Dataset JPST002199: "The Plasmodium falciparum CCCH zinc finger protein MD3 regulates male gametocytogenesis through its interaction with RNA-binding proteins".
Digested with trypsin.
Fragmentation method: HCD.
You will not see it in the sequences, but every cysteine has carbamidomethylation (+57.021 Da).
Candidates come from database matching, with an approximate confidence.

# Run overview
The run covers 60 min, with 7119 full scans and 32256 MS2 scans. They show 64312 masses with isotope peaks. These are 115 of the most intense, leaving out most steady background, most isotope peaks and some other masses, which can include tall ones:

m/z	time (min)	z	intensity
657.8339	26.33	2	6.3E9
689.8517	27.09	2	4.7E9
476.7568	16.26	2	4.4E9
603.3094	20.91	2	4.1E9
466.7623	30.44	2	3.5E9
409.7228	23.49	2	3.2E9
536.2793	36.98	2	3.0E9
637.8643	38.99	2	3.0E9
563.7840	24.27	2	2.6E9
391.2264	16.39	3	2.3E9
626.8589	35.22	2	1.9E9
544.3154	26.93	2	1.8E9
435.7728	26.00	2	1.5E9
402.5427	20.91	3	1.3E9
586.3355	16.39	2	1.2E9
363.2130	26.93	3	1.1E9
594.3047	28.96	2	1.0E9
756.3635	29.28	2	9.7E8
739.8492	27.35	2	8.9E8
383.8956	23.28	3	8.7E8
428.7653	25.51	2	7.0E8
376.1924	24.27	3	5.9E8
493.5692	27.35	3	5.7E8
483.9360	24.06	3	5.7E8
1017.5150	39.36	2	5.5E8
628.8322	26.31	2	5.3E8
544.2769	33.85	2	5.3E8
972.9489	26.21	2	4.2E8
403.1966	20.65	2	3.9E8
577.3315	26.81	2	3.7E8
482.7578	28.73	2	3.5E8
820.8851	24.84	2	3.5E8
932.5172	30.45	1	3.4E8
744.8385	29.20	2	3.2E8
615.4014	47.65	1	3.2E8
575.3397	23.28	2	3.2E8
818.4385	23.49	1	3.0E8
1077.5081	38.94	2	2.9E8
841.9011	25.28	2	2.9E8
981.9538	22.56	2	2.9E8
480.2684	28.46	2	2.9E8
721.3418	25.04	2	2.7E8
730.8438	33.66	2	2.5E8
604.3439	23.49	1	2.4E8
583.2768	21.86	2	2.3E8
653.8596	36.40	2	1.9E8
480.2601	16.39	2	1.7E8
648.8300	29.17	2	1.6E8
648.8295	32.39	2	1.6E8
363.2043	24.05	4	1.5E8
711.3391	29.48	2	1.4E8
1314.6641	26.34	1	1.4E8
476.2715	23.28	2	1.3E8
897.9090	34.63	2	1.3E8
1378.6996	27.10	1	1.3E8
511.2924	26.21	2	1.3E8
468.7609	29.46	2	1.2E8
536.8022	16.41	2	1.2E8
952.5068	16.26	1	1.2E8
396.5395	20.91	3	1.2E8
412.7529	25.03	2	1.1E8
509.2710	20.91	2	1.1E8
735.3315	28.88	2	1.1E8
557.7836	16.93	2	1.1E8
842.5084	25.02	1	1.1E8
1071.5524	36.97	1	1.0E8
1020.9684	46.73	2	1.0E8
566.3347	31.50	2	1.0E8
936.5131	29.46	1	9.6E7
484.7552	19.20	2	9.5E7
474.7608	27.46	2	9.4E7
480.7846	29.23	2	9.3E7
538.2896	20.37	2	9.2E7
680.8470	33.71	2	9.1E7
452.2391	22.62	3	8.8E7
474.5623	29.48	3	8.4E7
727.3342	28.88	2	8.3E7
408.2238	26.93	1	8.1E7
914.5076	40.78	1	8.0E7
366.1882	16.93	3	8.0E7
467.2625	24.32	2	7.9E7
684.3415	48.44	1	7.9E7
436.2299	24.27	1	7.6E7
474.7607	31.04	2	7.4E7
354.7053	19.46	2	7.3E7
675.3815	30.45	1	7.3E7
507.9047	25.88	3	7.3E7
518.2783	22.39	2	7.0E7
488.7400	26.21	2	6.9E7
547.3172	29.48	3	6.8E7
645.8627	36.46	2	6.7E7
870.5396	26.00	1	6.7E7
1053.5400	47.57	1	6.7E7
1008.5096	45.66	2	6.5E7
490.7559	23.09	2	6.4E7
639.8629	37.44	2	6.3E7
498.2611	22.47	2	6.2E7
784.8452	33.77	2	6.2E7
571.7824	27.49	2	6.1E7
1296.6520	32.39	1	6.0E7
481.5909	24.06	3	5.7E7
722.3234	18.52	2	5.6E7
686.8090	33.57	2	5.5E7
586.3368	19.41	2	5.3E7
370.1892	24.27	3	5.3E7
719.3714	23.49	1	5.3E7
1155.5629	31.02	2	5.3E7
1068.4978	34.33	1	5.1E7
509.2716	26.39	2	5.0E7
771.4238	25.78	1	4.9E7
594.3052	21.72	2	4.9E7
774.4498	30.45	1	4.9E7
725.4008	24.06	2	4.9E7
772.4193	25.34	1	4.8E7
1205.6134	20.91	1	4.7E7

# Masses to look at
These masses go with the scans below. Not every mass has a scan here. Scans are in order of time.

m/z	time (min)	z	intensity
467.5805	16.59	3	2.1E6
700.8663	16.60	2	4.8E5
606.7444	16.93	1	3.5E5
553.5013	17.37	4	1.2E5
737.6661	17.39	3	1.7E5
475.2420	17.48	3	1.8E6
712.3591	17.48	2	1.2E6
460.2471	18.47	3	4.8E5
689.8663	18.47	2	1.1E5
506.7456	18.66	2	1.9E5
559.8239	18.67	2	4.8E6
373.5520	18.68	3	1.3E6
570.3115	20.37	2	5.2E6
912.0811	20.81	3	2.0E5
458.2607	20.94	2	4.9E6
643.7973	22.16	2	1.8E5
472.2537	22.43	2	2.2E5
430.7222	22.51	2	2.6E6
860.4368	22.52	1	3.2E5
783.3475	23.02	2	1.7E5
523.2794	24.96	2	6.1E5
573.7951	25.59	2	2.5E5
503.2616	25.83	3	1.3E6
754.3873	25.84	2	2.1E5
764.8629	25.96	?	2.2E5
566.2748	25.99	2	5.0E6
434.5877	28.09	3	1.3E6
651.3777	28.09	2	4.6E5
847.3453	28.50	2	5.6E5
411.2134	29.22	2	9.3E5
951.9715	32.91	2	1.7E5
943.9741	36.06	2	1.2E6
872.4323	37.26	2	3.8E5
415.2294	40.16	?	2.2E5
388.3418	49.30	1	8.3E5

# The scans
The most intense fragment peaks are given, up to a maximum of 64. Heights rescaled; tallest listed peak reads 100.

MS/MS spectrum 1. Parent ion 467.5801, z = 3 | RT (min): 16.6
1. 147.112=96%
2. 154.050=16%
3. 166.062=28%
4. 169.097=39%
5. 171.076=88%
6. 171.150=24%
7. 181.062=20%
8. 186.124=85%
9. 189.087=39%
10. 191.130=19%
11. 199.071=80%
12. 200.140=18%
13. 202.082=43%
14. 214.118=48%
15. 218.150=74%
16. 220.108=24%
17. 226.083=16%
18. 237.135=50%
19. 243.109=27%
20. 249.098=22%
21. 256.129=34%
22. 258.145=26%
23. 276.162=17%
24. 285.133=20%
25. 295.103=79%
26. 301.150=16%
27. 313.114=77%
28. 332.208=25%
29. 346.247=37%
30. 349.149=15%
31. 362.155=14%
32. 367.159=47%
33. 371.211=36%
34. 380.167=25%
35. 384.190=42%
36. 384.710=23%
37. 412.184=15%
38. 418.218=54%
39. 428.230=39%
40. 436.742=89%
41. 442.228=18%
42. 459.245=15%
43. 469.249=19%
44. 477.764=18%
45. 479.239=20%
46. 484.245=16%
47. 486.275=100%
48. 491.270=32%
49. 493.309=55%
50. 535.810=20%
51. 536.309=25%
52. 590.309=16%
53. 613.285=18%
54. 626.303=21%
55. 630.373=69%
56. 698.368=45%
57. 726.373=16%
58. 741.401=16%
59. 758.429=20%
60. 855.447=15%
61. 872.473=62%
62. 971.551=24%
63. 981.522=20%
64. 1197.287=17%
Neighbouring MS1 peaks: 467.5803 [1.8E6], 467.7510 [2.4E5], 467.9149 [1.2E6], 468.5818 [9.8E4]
Call: ESNVVNQHFKAK
Probability: 0.99
Peak identities: 147.112 (y(1)), 186.124 (int NV-CO), 189.087 (a(2)), 199.071 (b(2)-H2O), 200.140 (y(2)-H2O), 202.082 (int SN), 214.118 (int NV), 218.150 (y(2)), 243.109 (int NQ), 285.133 (int HF), 301.150 (int SNV), 313.114 (b(3)-H2O), 346.247 (y(3)), 371.211 (y(6)-NH3++), 380.167 (int NQH), 412.184 (b(4)-H2O), 428.230 (y(7)-NH3++), 436.742 (y(7)++), 477.764 (y(8)-NH3++), 479.239 (int VNQH), 486.275 (y(8)++), 493.309 (y(4)), 535.810 (y(9)++), 536.309 (y(9)++ 13C), 630.373 (y(5)), 741.401 (y(6)-NH3), 758.429 (y(6)), 855.447 (y(7)-NH3), 872.473 (y(7)), 971.551 (y(8))

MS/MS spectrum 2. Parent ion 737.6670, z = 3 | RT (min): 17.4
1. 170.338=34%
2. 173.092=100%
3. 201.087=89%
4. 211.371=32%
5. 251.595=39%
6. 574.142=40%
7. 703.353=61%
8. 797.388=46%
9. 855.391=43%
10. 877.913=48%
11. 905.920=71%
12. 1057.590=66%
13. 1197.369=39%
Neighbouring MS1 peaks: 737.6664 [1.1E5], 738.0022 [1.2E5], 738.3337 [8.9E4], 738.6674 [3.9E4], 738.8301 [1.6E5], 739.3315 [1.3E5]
Call: EAAEGCSTGMCPLKNNDTKK
Probability: 0.90
Peak identities: 173.092 (a(2)), 201.087 (b(2)), 703.353 (y(12)++), 797.388 (y(14)++), 905.920 (y(16)++), 1057.590 (y(9))

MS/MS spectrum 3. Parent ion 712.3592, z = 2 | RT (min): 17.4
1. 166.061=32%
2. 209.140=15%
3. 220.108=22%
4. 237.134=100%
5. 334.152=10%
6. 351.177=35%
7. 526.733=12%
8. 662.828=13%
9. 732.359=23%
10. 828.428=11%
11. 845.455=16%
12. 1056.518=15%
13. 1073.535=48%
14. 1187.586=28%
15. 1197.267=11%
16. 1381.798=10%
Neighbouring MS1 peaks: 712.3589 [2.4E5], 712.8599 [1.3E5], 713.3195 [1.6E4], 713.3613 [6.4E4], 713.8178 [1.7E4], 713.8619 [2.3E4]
Call: VHNPMINTNQQK
Probability: 0.90
Peak identities: 209.140 (a(2)), 237.134 (b(2)), 334.152 (b(3)-NH3), 351.177 (b(3)), 662.828 (y(11)++), 732.359 (y(6)), 828.428 (y(7)-NH3), 845.455 (y(7)), 1056.518 (y(9)-NH3), 1073.535 (y(9)), 1187.586 (y(10))

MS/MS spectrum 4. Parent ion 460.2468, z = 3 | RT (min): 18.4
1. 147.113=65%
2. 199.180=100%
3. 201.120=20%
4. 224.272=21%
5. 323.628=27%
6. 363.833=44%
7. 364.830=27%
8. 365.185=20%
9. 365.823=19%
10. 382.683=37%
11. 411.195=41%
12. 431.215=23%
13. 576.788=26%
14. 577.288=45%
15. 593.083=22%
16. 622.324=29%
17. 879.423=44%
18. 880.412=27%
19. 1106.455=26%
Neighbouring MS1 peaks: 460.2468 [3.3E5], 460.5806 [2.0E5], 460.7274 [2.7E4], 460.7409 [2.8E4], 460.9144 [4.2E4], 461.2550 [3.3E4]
Call: IISSVEQKEMSK
Probability: 0.90
Peak identities: 147.113 (y(1)), 199.180 (a(2)), 365.185 (y(3)), 622.324 (y(5)), 879.423 (y(7))

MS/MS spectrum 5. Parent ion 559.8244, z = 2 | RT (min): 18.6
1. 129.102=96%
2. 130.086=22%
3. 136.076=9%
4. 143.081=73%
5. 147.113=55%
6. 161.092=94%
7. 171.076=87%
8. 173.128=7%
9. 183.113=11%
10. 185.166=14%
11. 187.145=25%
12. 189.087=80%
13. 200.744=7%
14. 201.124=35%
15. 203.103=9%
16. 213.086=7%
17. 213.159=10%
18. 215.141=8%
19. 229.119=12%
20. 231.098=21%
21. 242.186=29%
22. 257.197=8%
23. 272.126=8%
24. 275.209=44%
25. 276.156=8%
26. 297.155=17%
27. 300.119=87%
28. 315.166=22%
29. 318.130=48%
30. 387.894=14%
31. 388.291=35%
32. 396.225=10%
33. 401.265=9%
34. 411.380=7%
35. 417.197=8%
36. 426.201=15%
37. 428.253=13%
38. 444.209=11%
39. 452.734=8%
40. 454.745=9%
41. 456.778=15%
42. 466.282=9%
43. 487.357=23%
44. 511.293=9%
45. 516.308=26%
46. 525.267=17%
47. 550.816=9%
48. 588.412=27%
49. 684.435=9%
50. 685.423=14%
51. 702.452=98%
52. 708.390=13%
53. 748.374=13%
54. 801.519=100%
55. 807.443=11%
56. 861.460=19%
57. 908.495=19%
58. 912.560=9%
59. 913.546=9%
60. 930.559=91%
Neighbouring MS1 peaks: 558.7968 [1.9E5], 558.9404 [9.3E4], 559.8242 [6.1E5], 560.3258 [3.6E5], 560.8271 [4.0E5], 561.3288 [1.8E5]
Call: STEVNTVLKK
Probability: 0.99
Peak identities: 129.102 (y(1)-H2O), 130.086 (y(1)-NH3), 147.113 (y(1)), 161.092 (a(2)), 171.076 (b(2)-H2O), 173.128 (int TV-CO), 183.113 (int TV-H2O), 185.166 (int VL-CO), 189.087 (b(2)), 201.124 (int TV), 203.103 (int TE-CO), 213.086 (int TE-H2O), 213.159 (int VL), 229.119 (int EV), 231.098 (int TE), 242.186 (int LK), 257.197 (y(2)-H2O), 275.209 (y(2)), 297.155 (int VNT-H2O), 300.119 (b(3)-H2O), 315.166 (int VNT), 318.130 (b(3)), 388.291 (y(3)), 401.265 (y(7)++), 417.197 (b(4)), 428.253 (int NTVL), 444.209 (int TEVN), 456.778 (y(8)-H2O++), 487.357 (y(4)), 516.308 (y(9)++), 550.816 (parent-H2O++), 588.412 (y(5)), 684.435 (y(6)-H2O), 685.423 (y(6)-NH3), 702.452 (y(6)), 801.519 (y(7)), 912.560 (y(8)-H2O), 913.546 (y(8)-NH3), 930.559 (y(8))

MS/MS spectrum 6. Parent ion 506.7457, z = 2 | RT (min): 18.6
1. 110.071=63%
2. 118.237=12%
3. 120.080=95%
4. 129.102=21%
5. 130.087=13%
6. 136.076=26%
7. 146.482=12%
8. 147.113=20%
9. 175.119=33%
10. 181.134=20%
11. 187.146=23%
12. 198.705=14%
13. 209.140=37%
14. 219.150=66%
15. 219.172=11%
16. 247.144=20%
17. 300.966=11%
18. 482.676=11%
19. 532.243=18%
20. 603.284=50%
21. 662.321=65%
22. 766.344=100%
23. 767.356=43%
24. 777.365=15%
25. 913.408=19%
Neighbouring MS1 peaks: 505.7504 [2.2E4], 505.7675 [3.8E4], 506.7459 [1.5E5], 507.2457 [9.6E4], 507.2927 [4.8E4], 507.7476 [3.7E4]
Call: VFYANNER
Probability: 0.99
Peak identities: 120.080 (immonium F), 136.076 (immonium Y), 175.119 (y(1)), 219.150 (a(2)), 247.144 (b(2)), 532.243 (y(4)), 603.284 (y(5)), 766.344 (y(6)), 913.408 (y(7))

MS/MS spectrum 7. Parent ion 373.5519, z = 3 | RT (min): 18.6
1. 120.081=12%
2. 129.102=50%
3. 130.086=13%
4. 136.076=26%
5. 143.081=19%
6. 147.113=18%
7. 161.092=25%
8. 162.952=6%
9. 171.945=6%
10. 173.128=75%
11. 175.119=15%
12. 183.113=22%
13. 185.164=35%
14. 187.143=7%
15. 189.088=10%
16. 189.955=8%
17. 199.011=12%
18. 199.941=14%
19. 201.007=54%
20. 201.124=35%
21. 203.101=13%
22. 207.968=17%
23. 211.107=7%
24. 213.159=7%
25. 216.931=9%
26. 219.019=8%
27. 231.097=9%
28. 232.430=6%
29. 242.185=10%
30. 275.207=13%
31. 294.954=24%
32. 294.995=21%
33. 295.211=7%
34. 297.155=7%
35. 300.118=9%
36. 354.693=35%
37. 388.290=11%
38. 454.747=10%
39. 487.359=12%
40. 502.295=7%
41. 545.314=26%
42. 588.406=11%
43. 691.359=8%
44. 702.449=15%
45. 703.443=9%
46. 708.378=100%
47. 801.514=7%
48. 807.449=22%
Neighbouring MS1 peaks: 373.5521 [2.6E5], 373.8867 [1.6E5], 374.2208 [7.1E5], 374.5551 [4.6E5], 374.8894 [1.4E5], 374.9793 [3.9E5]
Same neutral mass as scan 5, at another charge and at about the same time. Shared peaks include scan 5's b(2), y(1), y(2), y(3), y(4), y(5), y(6) and y(7).
Call: STEVNTVLKK
Probability: 0.99
Peak identities: 129.102 (y(1)-H2O), 130.086 (y(1)-NH3), 147.113 (y(1)), 161.092 (a(2)), 189.088 (b(2)), 275.207 (y(2)), 300.118 (b(3)-H2O), 388.290 (y(3)), 487.359 (y(4)), 588.406 (y(5)), 702.449 (y(6)), 801.514 (y(7))

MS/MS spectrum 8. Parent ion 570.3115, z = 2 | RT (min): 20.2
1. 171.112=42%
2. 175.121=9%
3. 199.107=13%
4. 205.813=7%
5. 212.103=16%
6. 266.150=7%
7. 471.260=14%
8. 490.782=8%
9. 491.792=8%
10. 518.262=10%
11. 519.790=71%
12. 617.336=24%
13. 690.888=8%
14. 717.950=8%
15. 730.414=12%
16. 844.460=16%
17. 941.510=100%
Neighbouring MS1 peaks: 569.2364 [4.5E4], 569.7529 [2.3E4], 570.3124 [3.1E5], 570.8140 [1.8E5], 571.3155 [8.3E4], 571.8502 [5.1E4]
Call: TPPNIVNTQR
Probability: 0.99
Peak identities: 171.112 (a(2)), 175.121 (y(1)), 199.107 (b(2)), 212.103 (int PN), 471.260 (y(8)++), 518.262 (y(4)), 519.790 (y(9)++), 617.336 (y(5)), 730.414 (y(6)), 844.460 (y(7)), 941.510 (y(8))

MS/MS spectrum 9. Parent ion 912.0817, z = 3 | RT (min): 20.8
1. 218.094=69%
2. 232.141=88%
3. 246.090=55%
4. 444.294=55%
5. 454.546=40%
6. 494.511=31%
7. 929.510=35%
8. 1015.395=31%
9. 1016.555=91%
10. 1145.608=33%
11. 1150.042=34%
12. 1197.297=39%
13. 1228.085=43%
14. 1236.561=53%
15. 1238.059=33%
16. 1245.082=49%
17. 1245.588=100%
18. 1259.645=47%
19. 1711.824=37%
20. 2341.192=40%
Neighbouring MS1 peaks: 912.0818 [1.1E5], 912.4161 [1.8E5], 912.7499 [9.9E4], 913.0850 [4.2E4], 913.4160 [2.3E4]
Call: NMSSNNNRNNNNTNESSGNNILVGR
Probability: 0.90
Peak identities: 218.094 (a(2)), 232.141 (y(2)), 246.090 (b(2)), 444.294 (y(4)), 929.510 (y(9)), 1015.395 (b(9)-NH3), 1016.555 (y(10)), 1145.608 (y(11)), 1236.561 (y(23)-NH3++), 1245.082 (y(23)++), 1245.588 (y(23)++ 13C), 1259.645 (y(12))

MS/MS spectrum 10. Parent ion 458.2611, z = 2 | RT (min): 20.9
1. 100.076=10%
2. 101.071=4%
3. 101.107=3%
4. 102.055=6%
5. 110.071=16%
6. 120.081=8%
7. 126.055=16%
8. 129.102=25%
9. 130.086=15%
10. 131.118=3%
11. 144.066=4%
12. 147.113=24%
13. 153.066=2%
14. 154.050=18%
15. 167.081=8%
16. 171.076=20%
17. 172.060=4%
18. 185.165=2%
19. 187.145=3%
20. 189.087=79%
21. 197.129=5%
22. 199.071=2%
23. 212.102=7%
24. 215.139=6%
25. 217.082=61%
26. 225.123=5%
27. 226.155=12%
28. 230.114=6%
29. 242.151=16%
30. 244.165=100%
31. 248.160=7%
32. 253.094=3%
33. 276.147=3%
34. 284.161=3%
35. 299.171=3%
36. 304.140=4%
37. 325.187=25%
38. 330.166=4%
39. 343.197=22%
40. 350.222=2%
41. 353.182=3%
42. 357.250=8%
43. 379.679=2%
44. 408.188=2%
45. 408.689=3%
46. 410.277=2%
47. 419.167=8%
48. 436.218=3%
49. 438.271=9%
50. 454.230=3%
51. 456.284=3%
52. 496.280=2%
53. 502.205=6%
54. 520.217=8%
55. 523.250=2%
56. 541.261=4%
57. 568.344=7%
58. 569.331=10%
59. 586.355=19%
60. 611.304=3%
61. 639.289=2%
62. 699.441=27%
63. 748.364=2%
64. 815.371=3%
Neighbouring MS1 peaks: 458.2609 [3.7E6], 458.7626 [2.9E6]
Call: SEIQTIPK
Probability: 0.99
Peak identities: 101.071 (immonium Q), 101.107 (immonium K), 102.055 (immonium E), 129.102 (y(1)-H2O), 130.086 (y(1)-NH3), 147.113 (y(1)), 187.145 (int TI-CO), 189.087 (a(2)), 197.129 (int TI-H2O), 199.071 (b(2)-H2O), 212.102 (int QT-H2O), 215.139 (int TI), 217.082 (b(2)), 226.155 (y(2)-H2O), 230.114 (int QT), 242.151 (int IQ), 244.165 (y(2)), 325.187 (int IQT-H2O), 330.166 (b(3)), 343.197 (int IQT), 350.222 (y(6)++), 357.250 (y(3)), 456.284 (int IQTI), 541.261 (b(5)-H2O), 568.344 (y(5)-H2O), 569.331 (y(5)-NH3), 586.355 (y(5)), 699.441 (y(6))

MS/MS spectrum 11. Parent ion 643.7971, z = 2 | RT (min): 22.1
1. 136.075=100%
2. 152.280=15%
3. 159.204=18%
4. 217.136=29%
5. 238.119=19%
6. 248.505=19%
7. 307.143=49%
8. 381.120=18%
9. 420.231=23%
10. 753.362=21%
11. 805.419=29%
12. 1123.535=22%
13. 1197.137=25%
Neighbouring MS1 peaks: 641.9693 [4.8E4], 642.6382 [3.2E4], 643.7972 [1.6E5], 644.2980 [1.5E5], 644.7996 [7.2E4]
Call: YGCTGNTLICK
Probability: 0.99
Peak identities: 136.075 (immonium Y), 307.143 (y(2)), 381.120 (b(3)), 420.231 (y(3)), 805.419 (y(7)), 1123.535 (y(10))

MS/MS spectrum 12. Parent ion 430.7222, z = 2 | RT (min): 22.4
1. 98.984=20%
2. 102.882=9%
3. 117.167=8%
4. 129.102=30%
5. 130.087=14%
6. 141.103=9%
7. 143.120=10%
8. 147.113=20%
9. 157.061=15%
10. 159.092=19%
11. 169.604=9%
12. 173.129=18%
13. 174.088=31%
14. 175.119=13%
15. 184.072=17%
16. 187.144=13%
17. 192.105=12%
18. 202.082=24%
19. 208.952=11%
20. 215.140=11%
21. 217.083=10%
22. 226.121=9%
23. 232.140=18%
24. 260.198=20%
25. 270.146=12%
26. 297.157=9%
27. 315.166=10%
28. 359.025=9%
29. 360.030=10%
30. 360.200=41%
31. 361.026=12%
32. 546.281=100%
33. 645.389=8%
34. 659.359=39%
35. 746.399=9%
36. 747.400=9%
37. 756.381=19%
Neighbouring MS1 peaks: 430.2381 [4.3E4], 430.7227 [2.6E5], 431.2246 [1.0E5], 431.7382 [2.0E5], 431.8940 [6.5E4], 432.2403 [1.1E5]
Call: NSLWQGR
Probability: 0.99
Peak identities: 159.092 (immonium W), 174.088 (a(2)), 175.119 (y(1)), 184.072 (b(2)-H2O), 202.082 (b(2)), 232.140 (y(2)), 297.157 (b(3)-H2O), 315.166 (b(3)), 360.200 (y(3)), 546.281 (y(4)), 659.359 (y(5)), 746.399 (y(6))

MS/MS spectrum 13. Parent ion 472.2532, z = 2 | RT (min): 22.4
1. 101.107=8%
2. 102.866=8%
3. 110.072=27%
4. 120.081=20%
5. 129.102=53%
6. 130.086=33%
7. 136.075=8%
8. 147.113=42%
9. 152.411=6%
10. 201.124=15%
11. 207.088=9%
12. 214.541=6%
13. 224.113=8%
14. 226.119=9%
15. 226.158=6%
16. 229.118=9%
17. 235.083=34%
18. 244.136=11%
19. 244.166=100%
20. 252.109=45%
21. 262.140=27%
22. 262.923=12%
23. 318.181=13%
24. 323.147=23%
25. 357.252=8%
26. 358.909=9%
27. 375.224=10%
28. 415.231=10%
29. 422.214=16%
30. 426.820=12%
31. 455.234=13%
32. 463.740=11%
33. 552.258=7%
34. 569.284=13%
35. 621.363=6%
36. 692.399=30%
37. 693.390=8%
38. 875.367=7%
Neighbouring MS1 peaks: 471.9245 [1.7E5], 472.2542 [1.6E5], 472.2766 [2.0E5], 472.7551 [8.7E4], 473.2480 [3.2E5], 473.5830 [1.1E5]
Call: NHAVFIDK
Probability: 0.99
Peak identities: 101.107 (immonium K), 110.072 (immonium H), 120.081 (immonium F), 129.102 (y(1)-H2O), 130.086 (y(1)-NH3), 147.113 (y(1)), 201.124 (int ID-CO), 224.113 (a(2)), 229.118 (int ID), 235.083 (b(2)-NH3), 252.109 (b(2)), 262.140 (y(2)), 318.181 (int AVF), 323.147 (b(3)), 375.224 (y(3)), 415.231 (y(7)++), 422.214 (b(4)), 463.740 (parent-NH3++), 552.258 (b(5)-NH3), 569.284 (b(5)), 621.363 (y(5)), 692.399 (y(6))

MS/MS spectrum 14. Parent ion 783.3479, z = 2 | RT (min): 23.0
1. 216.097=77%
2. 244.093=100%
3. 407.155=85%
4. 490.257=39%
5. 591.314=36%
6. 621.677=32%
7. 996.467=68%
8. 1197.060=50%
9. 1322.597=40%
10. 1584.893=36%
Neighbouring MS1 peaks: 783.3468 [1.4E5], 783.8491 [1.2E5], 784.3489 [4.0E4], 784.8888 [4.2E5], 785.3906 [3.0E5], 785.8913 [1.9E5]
Call: NEYYGNFSTSANAK
Probability: 0.90
Peak identities: 216.097 (a(2)), 244.093 (b(2)), 407.155 (b(3)), 490.257 (y(5)), 591.314 (y(6)), 996.467 (y(10)), 1322.597 (y(12))

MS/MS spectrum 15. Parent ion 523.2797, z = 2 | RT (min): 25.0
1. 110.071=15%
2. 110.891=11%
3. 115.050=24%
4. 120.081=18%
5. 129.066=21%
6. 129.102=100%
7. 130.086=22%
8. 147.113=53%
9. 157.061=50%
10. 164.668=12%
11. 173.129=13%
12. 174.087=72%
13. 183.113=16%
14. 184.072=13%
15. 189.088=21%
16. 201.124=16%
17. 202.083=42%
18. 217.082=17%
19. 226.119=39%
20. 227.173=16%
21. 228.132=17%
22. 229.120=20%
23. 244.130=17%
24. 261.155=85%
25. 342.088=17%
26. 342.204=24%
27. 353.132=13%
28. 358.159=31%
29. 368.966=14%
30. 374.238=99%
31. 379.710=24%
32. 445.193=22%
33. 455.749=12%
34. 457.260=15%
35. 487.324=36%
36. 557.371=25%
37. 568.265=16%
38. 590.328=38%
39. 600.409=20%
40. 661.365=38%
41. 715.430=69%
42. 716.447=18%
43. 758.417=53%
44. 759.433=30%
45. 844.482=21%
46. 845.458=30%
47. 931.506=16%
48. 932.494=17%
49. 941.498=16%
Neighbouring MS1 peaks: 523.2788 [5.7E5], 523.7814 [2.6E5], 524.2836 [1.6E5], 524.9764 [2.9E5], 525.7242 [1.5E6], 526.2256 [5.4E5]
Call: NSEDLILNK
Probability: 0.99
Peak identities: 129.102 (y(1)-H2O), 130.086 (y(1)-NH3), 147.113 (y(1)), 174.087 (a(2)), 184.072 (b(2)-H2O), 189.088 (int SE-CO), 201.124 (int DL-CO), 202.083 (b(2)), 217.082 (int SE), 227.173 (int LI), 228.132 (int LN), 229.120 (int DL), 244.130 (y(2)-NH3), 261.155 (y(2)), 342.204 (int DLI), 358.159 (int EDL), 374.238 (y(3)), 445.193 (int SEDL), 457.260 (y(8)-H2O++), 487.324 (y(4)), 600.409 (y(5)), 715.430 (y(6)), 844.482 (y(7)), 931.506 (y(8))

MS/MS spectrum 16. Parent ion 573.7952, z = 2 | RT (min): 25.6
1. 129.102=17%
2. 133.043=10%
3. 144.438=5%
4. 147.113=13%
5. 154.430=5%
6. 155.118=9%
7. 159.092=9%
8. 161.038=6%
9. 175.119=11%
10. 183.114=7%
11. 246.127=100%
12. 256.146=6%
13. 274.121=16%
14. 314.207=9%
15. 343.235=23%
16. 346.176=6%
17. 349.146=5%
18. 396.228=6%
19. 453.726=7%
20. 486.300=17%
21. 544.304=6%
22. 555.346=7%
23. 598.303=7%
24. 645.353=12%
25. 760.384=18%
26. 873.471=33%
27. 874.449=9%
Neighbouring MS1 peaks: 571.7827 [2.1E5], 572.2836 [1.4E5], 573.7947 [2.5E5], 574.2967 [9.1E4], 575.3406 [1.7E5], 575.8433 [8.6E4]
Call: CILDTSNPVK
Probability: 0.99
Peak identities: 129.102 (y(1)-H2O), 133.043 (a(1)), 147.113 (y(1)), 246.127 (a(2)), 274.121 (b(2)), 343.235 (y(3)), 544.304 (y(5)), 645.353 (y(6)), 760.384 (y(7)), 873.471 (y(8))

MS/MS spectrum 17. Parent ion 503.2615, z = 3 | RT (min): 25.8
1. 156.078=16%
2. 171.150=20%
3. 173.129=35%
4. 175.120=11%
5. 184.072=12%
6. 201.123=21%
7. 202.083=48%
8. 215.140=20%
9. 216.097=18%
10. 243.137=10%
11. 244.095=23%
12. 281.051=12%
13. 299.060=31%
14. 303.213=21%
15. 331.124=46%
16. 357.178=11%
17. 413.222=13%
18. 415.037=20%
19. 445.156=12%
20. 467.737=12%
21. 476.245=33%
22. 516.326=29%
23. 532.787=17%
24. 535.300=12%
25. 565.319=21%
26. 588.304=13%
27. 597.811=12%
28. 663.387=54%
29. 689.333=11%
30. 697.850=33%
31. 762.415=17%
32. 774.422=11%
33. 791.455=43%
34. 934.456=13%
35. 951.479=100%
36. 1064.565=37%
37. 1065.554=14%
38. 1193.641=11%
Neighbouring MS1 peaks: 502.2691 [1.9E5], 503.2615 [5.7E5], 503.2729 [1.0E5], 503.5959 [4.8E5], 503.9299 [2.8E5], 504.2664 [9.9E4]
Call: LSNELCQFNVRK
Probability: 0.99
Peak identities: 173.129 (a(2)), 184.072 (int SN-H2O), 201.123 (b(2)), 202.083 (int SN), 216.097 (int NE-CO), 244.095 (int NE), 303.213 (y(2)), 331.124 (int SNE), 357.178 (int NEL), 467.737 (y(7)-NH3++), 476.245 (y(7)++), 516.326 (y(4)), 532.787 (y(8)++), 588.304 (y(9)-H2O++), 663.387 (y(5)), 689.333 (y(11)-NH3++), 697.850 (y(11)++), 774.422 (y(6)-NH3), 791.455 (y(6)), 934.456 (y(7)-NH3), 951.479 (y(7)), 1064.565 (y(8))

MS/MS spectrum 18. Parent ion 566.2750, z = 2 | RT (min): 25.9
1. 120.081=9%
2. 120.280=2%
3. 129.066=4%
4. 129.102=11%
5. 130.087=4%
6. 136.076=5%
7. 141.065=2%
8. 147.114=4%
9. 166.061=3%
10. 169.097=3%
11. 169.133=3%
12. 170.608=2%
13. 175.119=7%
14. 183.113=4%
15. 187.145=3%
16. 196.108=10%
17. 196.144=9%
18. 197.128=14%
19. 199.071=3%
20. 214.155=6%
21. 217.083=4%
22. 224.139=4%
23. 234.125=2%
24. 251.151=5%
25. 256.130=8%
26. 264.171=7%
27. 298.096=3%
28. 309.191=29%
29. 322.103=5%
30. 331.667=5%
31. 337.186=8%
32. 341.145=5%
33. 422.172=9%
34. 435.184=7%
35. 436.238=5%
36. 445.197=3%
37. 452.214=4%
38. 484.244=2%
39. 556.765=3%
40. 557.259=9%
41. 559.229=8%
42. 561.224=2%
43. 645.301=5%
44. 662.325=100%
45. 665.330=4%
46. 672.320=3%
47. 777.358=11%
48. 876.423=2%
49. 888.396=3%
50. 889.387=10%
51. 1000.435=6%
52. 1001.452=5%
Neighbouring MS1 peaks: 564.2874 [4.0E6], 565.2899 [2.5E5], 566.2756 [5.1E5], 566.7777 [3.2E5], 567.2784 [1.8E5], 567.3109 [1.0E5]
Call: unidentified

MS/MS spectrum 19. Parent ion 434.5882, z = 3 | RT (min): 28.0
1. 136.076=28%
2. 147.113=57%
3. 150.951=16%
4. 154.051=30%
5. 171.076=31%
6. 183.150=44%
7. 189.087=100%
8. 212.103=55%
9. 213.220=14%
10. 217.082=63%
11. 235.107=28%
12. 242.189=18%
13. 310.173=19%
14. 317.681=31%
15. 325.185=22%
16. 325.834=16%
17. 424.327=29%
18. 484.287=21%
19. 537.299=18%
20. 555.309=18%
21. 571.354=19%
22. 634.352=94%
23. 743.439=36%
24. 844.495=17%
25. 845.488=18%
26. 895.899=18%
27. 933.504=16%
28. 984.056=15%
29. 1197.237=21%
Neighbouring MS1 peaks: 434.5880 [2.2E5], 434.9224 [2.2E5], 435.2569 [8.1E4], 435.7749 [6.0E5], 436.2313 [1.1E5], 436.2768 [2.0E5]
Call: SELKPIPNLYK
Probability: 0.99
Peak identities: 136.076 (immonium Y), 147.113 (y(1)), 189.087 (a(2)), 212.103 (int PN), 217.082 (b(2)), 310.173 (y(2)), 317.681 (y(5)++), 325.185 (int IPN), 537.299 (y(4)), 555.309 (b(5)), 634.352 (y(5)), 844.495 (y(7))

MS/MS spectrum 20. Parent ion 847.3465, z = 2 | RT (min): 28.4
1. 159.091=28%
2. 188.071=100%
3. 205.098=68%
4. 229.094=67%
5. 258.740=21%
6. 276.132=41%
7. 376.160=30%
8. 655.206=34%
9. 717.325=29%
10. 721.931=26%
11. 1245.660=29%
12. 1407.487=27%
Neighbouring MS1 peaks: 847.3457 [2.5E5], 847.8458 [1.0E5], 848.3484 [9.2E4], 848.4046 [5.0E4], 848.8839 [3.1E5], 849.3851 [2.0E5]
Call: NNFQNVDDNNNEAW
Probability: 0.90
Peak identities: 159.091 (immonium W), 205.098 (y(1)), 229.094 (b(2)), 276.132 (y(2)), 376.160 (b(3)), 717.325 (b(6))

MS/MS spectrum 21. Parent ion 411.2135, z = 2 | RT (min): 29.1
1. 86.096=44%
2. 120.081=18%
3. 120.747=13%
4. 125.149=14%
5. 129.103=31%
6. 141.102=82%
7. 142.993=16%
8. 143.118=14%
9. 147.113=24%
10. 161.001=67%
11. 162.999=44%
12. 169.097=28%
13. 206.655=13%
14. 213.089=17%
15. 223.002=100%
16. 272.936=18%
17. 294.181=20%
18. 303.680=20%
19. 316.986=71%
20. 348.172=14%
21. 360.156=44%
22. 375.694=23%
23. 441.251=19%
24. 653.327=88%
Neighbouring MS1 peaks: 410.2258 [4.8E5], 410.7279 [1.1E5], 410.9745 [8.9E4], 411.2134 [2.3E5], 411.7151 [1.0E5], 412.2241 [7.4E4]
Call: APPDFFK
Probability: 0.98
Peak identities: 120.081 (immonium F), 129.103 (y(1)-H2O), 141.102 (a(2)), 147.113 (y(1)), 169.097 (b(2)), 294.181 (y(2)), 360.156 (int PDF), 375.694 (y(6)++), 441.251 (y(3)), 653.327 (y(5))

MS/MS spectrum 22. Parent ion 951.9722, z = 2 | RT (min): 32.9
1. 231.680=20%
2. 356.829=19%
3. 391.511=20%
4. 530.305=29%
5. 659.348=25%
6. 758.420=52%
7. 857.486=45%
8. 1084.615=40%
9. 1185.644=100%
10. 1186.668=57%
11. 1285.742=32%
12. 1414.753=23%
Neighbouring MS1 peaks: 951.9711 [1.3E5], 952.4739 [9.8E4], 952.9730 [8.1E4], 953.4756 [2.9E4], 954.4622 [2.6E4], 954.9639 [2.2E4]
Call: NNNM[+15.9949]EVTNLVVENIQR
Probability: 0.90
Peak identities: 530.305 (y(4)), 659.348 (y(5)), 758.420 (y(6)), 857.486 (y(7)), 1084.615 (y(9))

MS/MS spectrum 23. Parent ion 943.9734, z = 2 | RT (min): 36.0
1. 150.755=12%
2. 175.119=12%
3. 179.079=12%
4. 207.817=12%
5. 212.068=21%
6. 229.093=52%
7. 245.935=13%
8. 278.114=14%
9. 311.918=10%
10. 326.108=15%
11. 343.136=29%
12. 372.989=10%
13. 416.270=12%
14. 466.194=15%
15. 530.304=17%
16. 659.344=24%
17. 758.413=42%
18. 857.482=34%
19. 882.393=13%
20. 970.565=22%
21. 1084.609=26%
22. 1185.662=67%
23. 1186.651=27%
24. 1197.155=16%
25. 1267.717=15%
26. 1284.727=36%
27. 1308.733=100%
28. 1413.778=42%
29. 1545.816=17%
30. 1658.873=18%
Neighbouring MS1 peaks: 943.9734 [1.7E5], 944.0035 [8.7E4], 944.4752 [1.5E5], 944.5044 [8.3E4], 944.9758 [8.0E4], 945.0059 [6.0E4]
Relative to scan 22, this peptide measures about 16.00 Da lighter. Recurring here: that scan's y(4), y(5), y(6), y(7) and y(9).
Call: NNNMEVTNLVVENIQR
Probability: 0.99
Peak identities: 175.119 (y(1)), 212.068 (b(2)-NH3), 229.093 (b(2)), 326.108 (b(3)-NH3), 343.136 (b(3)), 530.304 (y(4)), 659.344 (y(5)), 758.413 (y(6)), 857.482 (y(7)), 970.565 (y(8)), 1084.609 (y(9)), 1185.662 (y(10)), 1284.727 (y(11)), 1413.778 (y(12))

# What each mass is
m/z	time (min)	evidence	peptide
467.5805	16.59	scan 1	ESNVVNQHFKAK
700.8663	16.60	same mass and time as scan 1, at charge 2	ESNVVNQHFKAK
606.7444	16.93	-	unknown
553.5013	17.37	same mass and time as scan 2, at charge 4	EAAEGCSTGMCPLKNNDTKK
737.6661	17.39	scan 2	EAAEGCSTGMCPLKNNDTKK
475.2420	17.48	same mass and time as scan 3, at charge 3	VHNPMINTNQQK
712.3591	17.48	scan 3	VHNPMINTNQQK
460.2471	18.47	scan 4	IISSVEQKEMSK
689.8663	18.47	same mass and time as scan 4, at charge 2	IISSVEQKEMSK
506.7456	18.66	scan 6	VFYANNER
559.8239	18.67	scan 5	STEVNTVLKK
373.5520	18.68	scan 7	STEVNTVLKK
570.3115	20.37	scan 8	TPPNIVNTQR
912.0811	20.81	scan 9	NMSSNNNRNNNNTNESSGNNILVGR
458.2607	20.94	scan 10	SEIQTIPK
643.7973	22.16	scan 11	YGCTGNTLICK
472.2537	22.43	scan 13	NHAVFIDK
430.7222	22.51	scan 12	NSLWQGR
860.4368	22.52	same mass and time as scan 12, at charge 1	NSLWQGR
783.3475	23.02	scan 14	NEYYGNFSTSANAK
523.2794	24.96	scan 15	NSEDLILNK
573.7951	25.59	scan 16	CILDTSNPVK
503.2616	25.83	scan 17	LSNELCQFNVRK
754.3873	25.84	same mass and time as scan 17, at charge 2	LSNELCQFNVRK
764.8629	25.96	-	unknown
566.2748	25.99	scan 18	unknown
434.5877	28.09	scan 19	SELKPIPNLYK
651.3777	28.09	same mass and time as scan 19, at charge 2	SELKPIPNLYK
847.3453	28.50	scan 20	NNFQNVDDNNNEAW
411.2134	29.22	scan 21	APPDFFK
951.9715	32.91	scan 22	NNNM[+15.9949]EVTNLVVENIQR
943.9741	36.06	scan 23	NNNMEVTNLVVENIQR
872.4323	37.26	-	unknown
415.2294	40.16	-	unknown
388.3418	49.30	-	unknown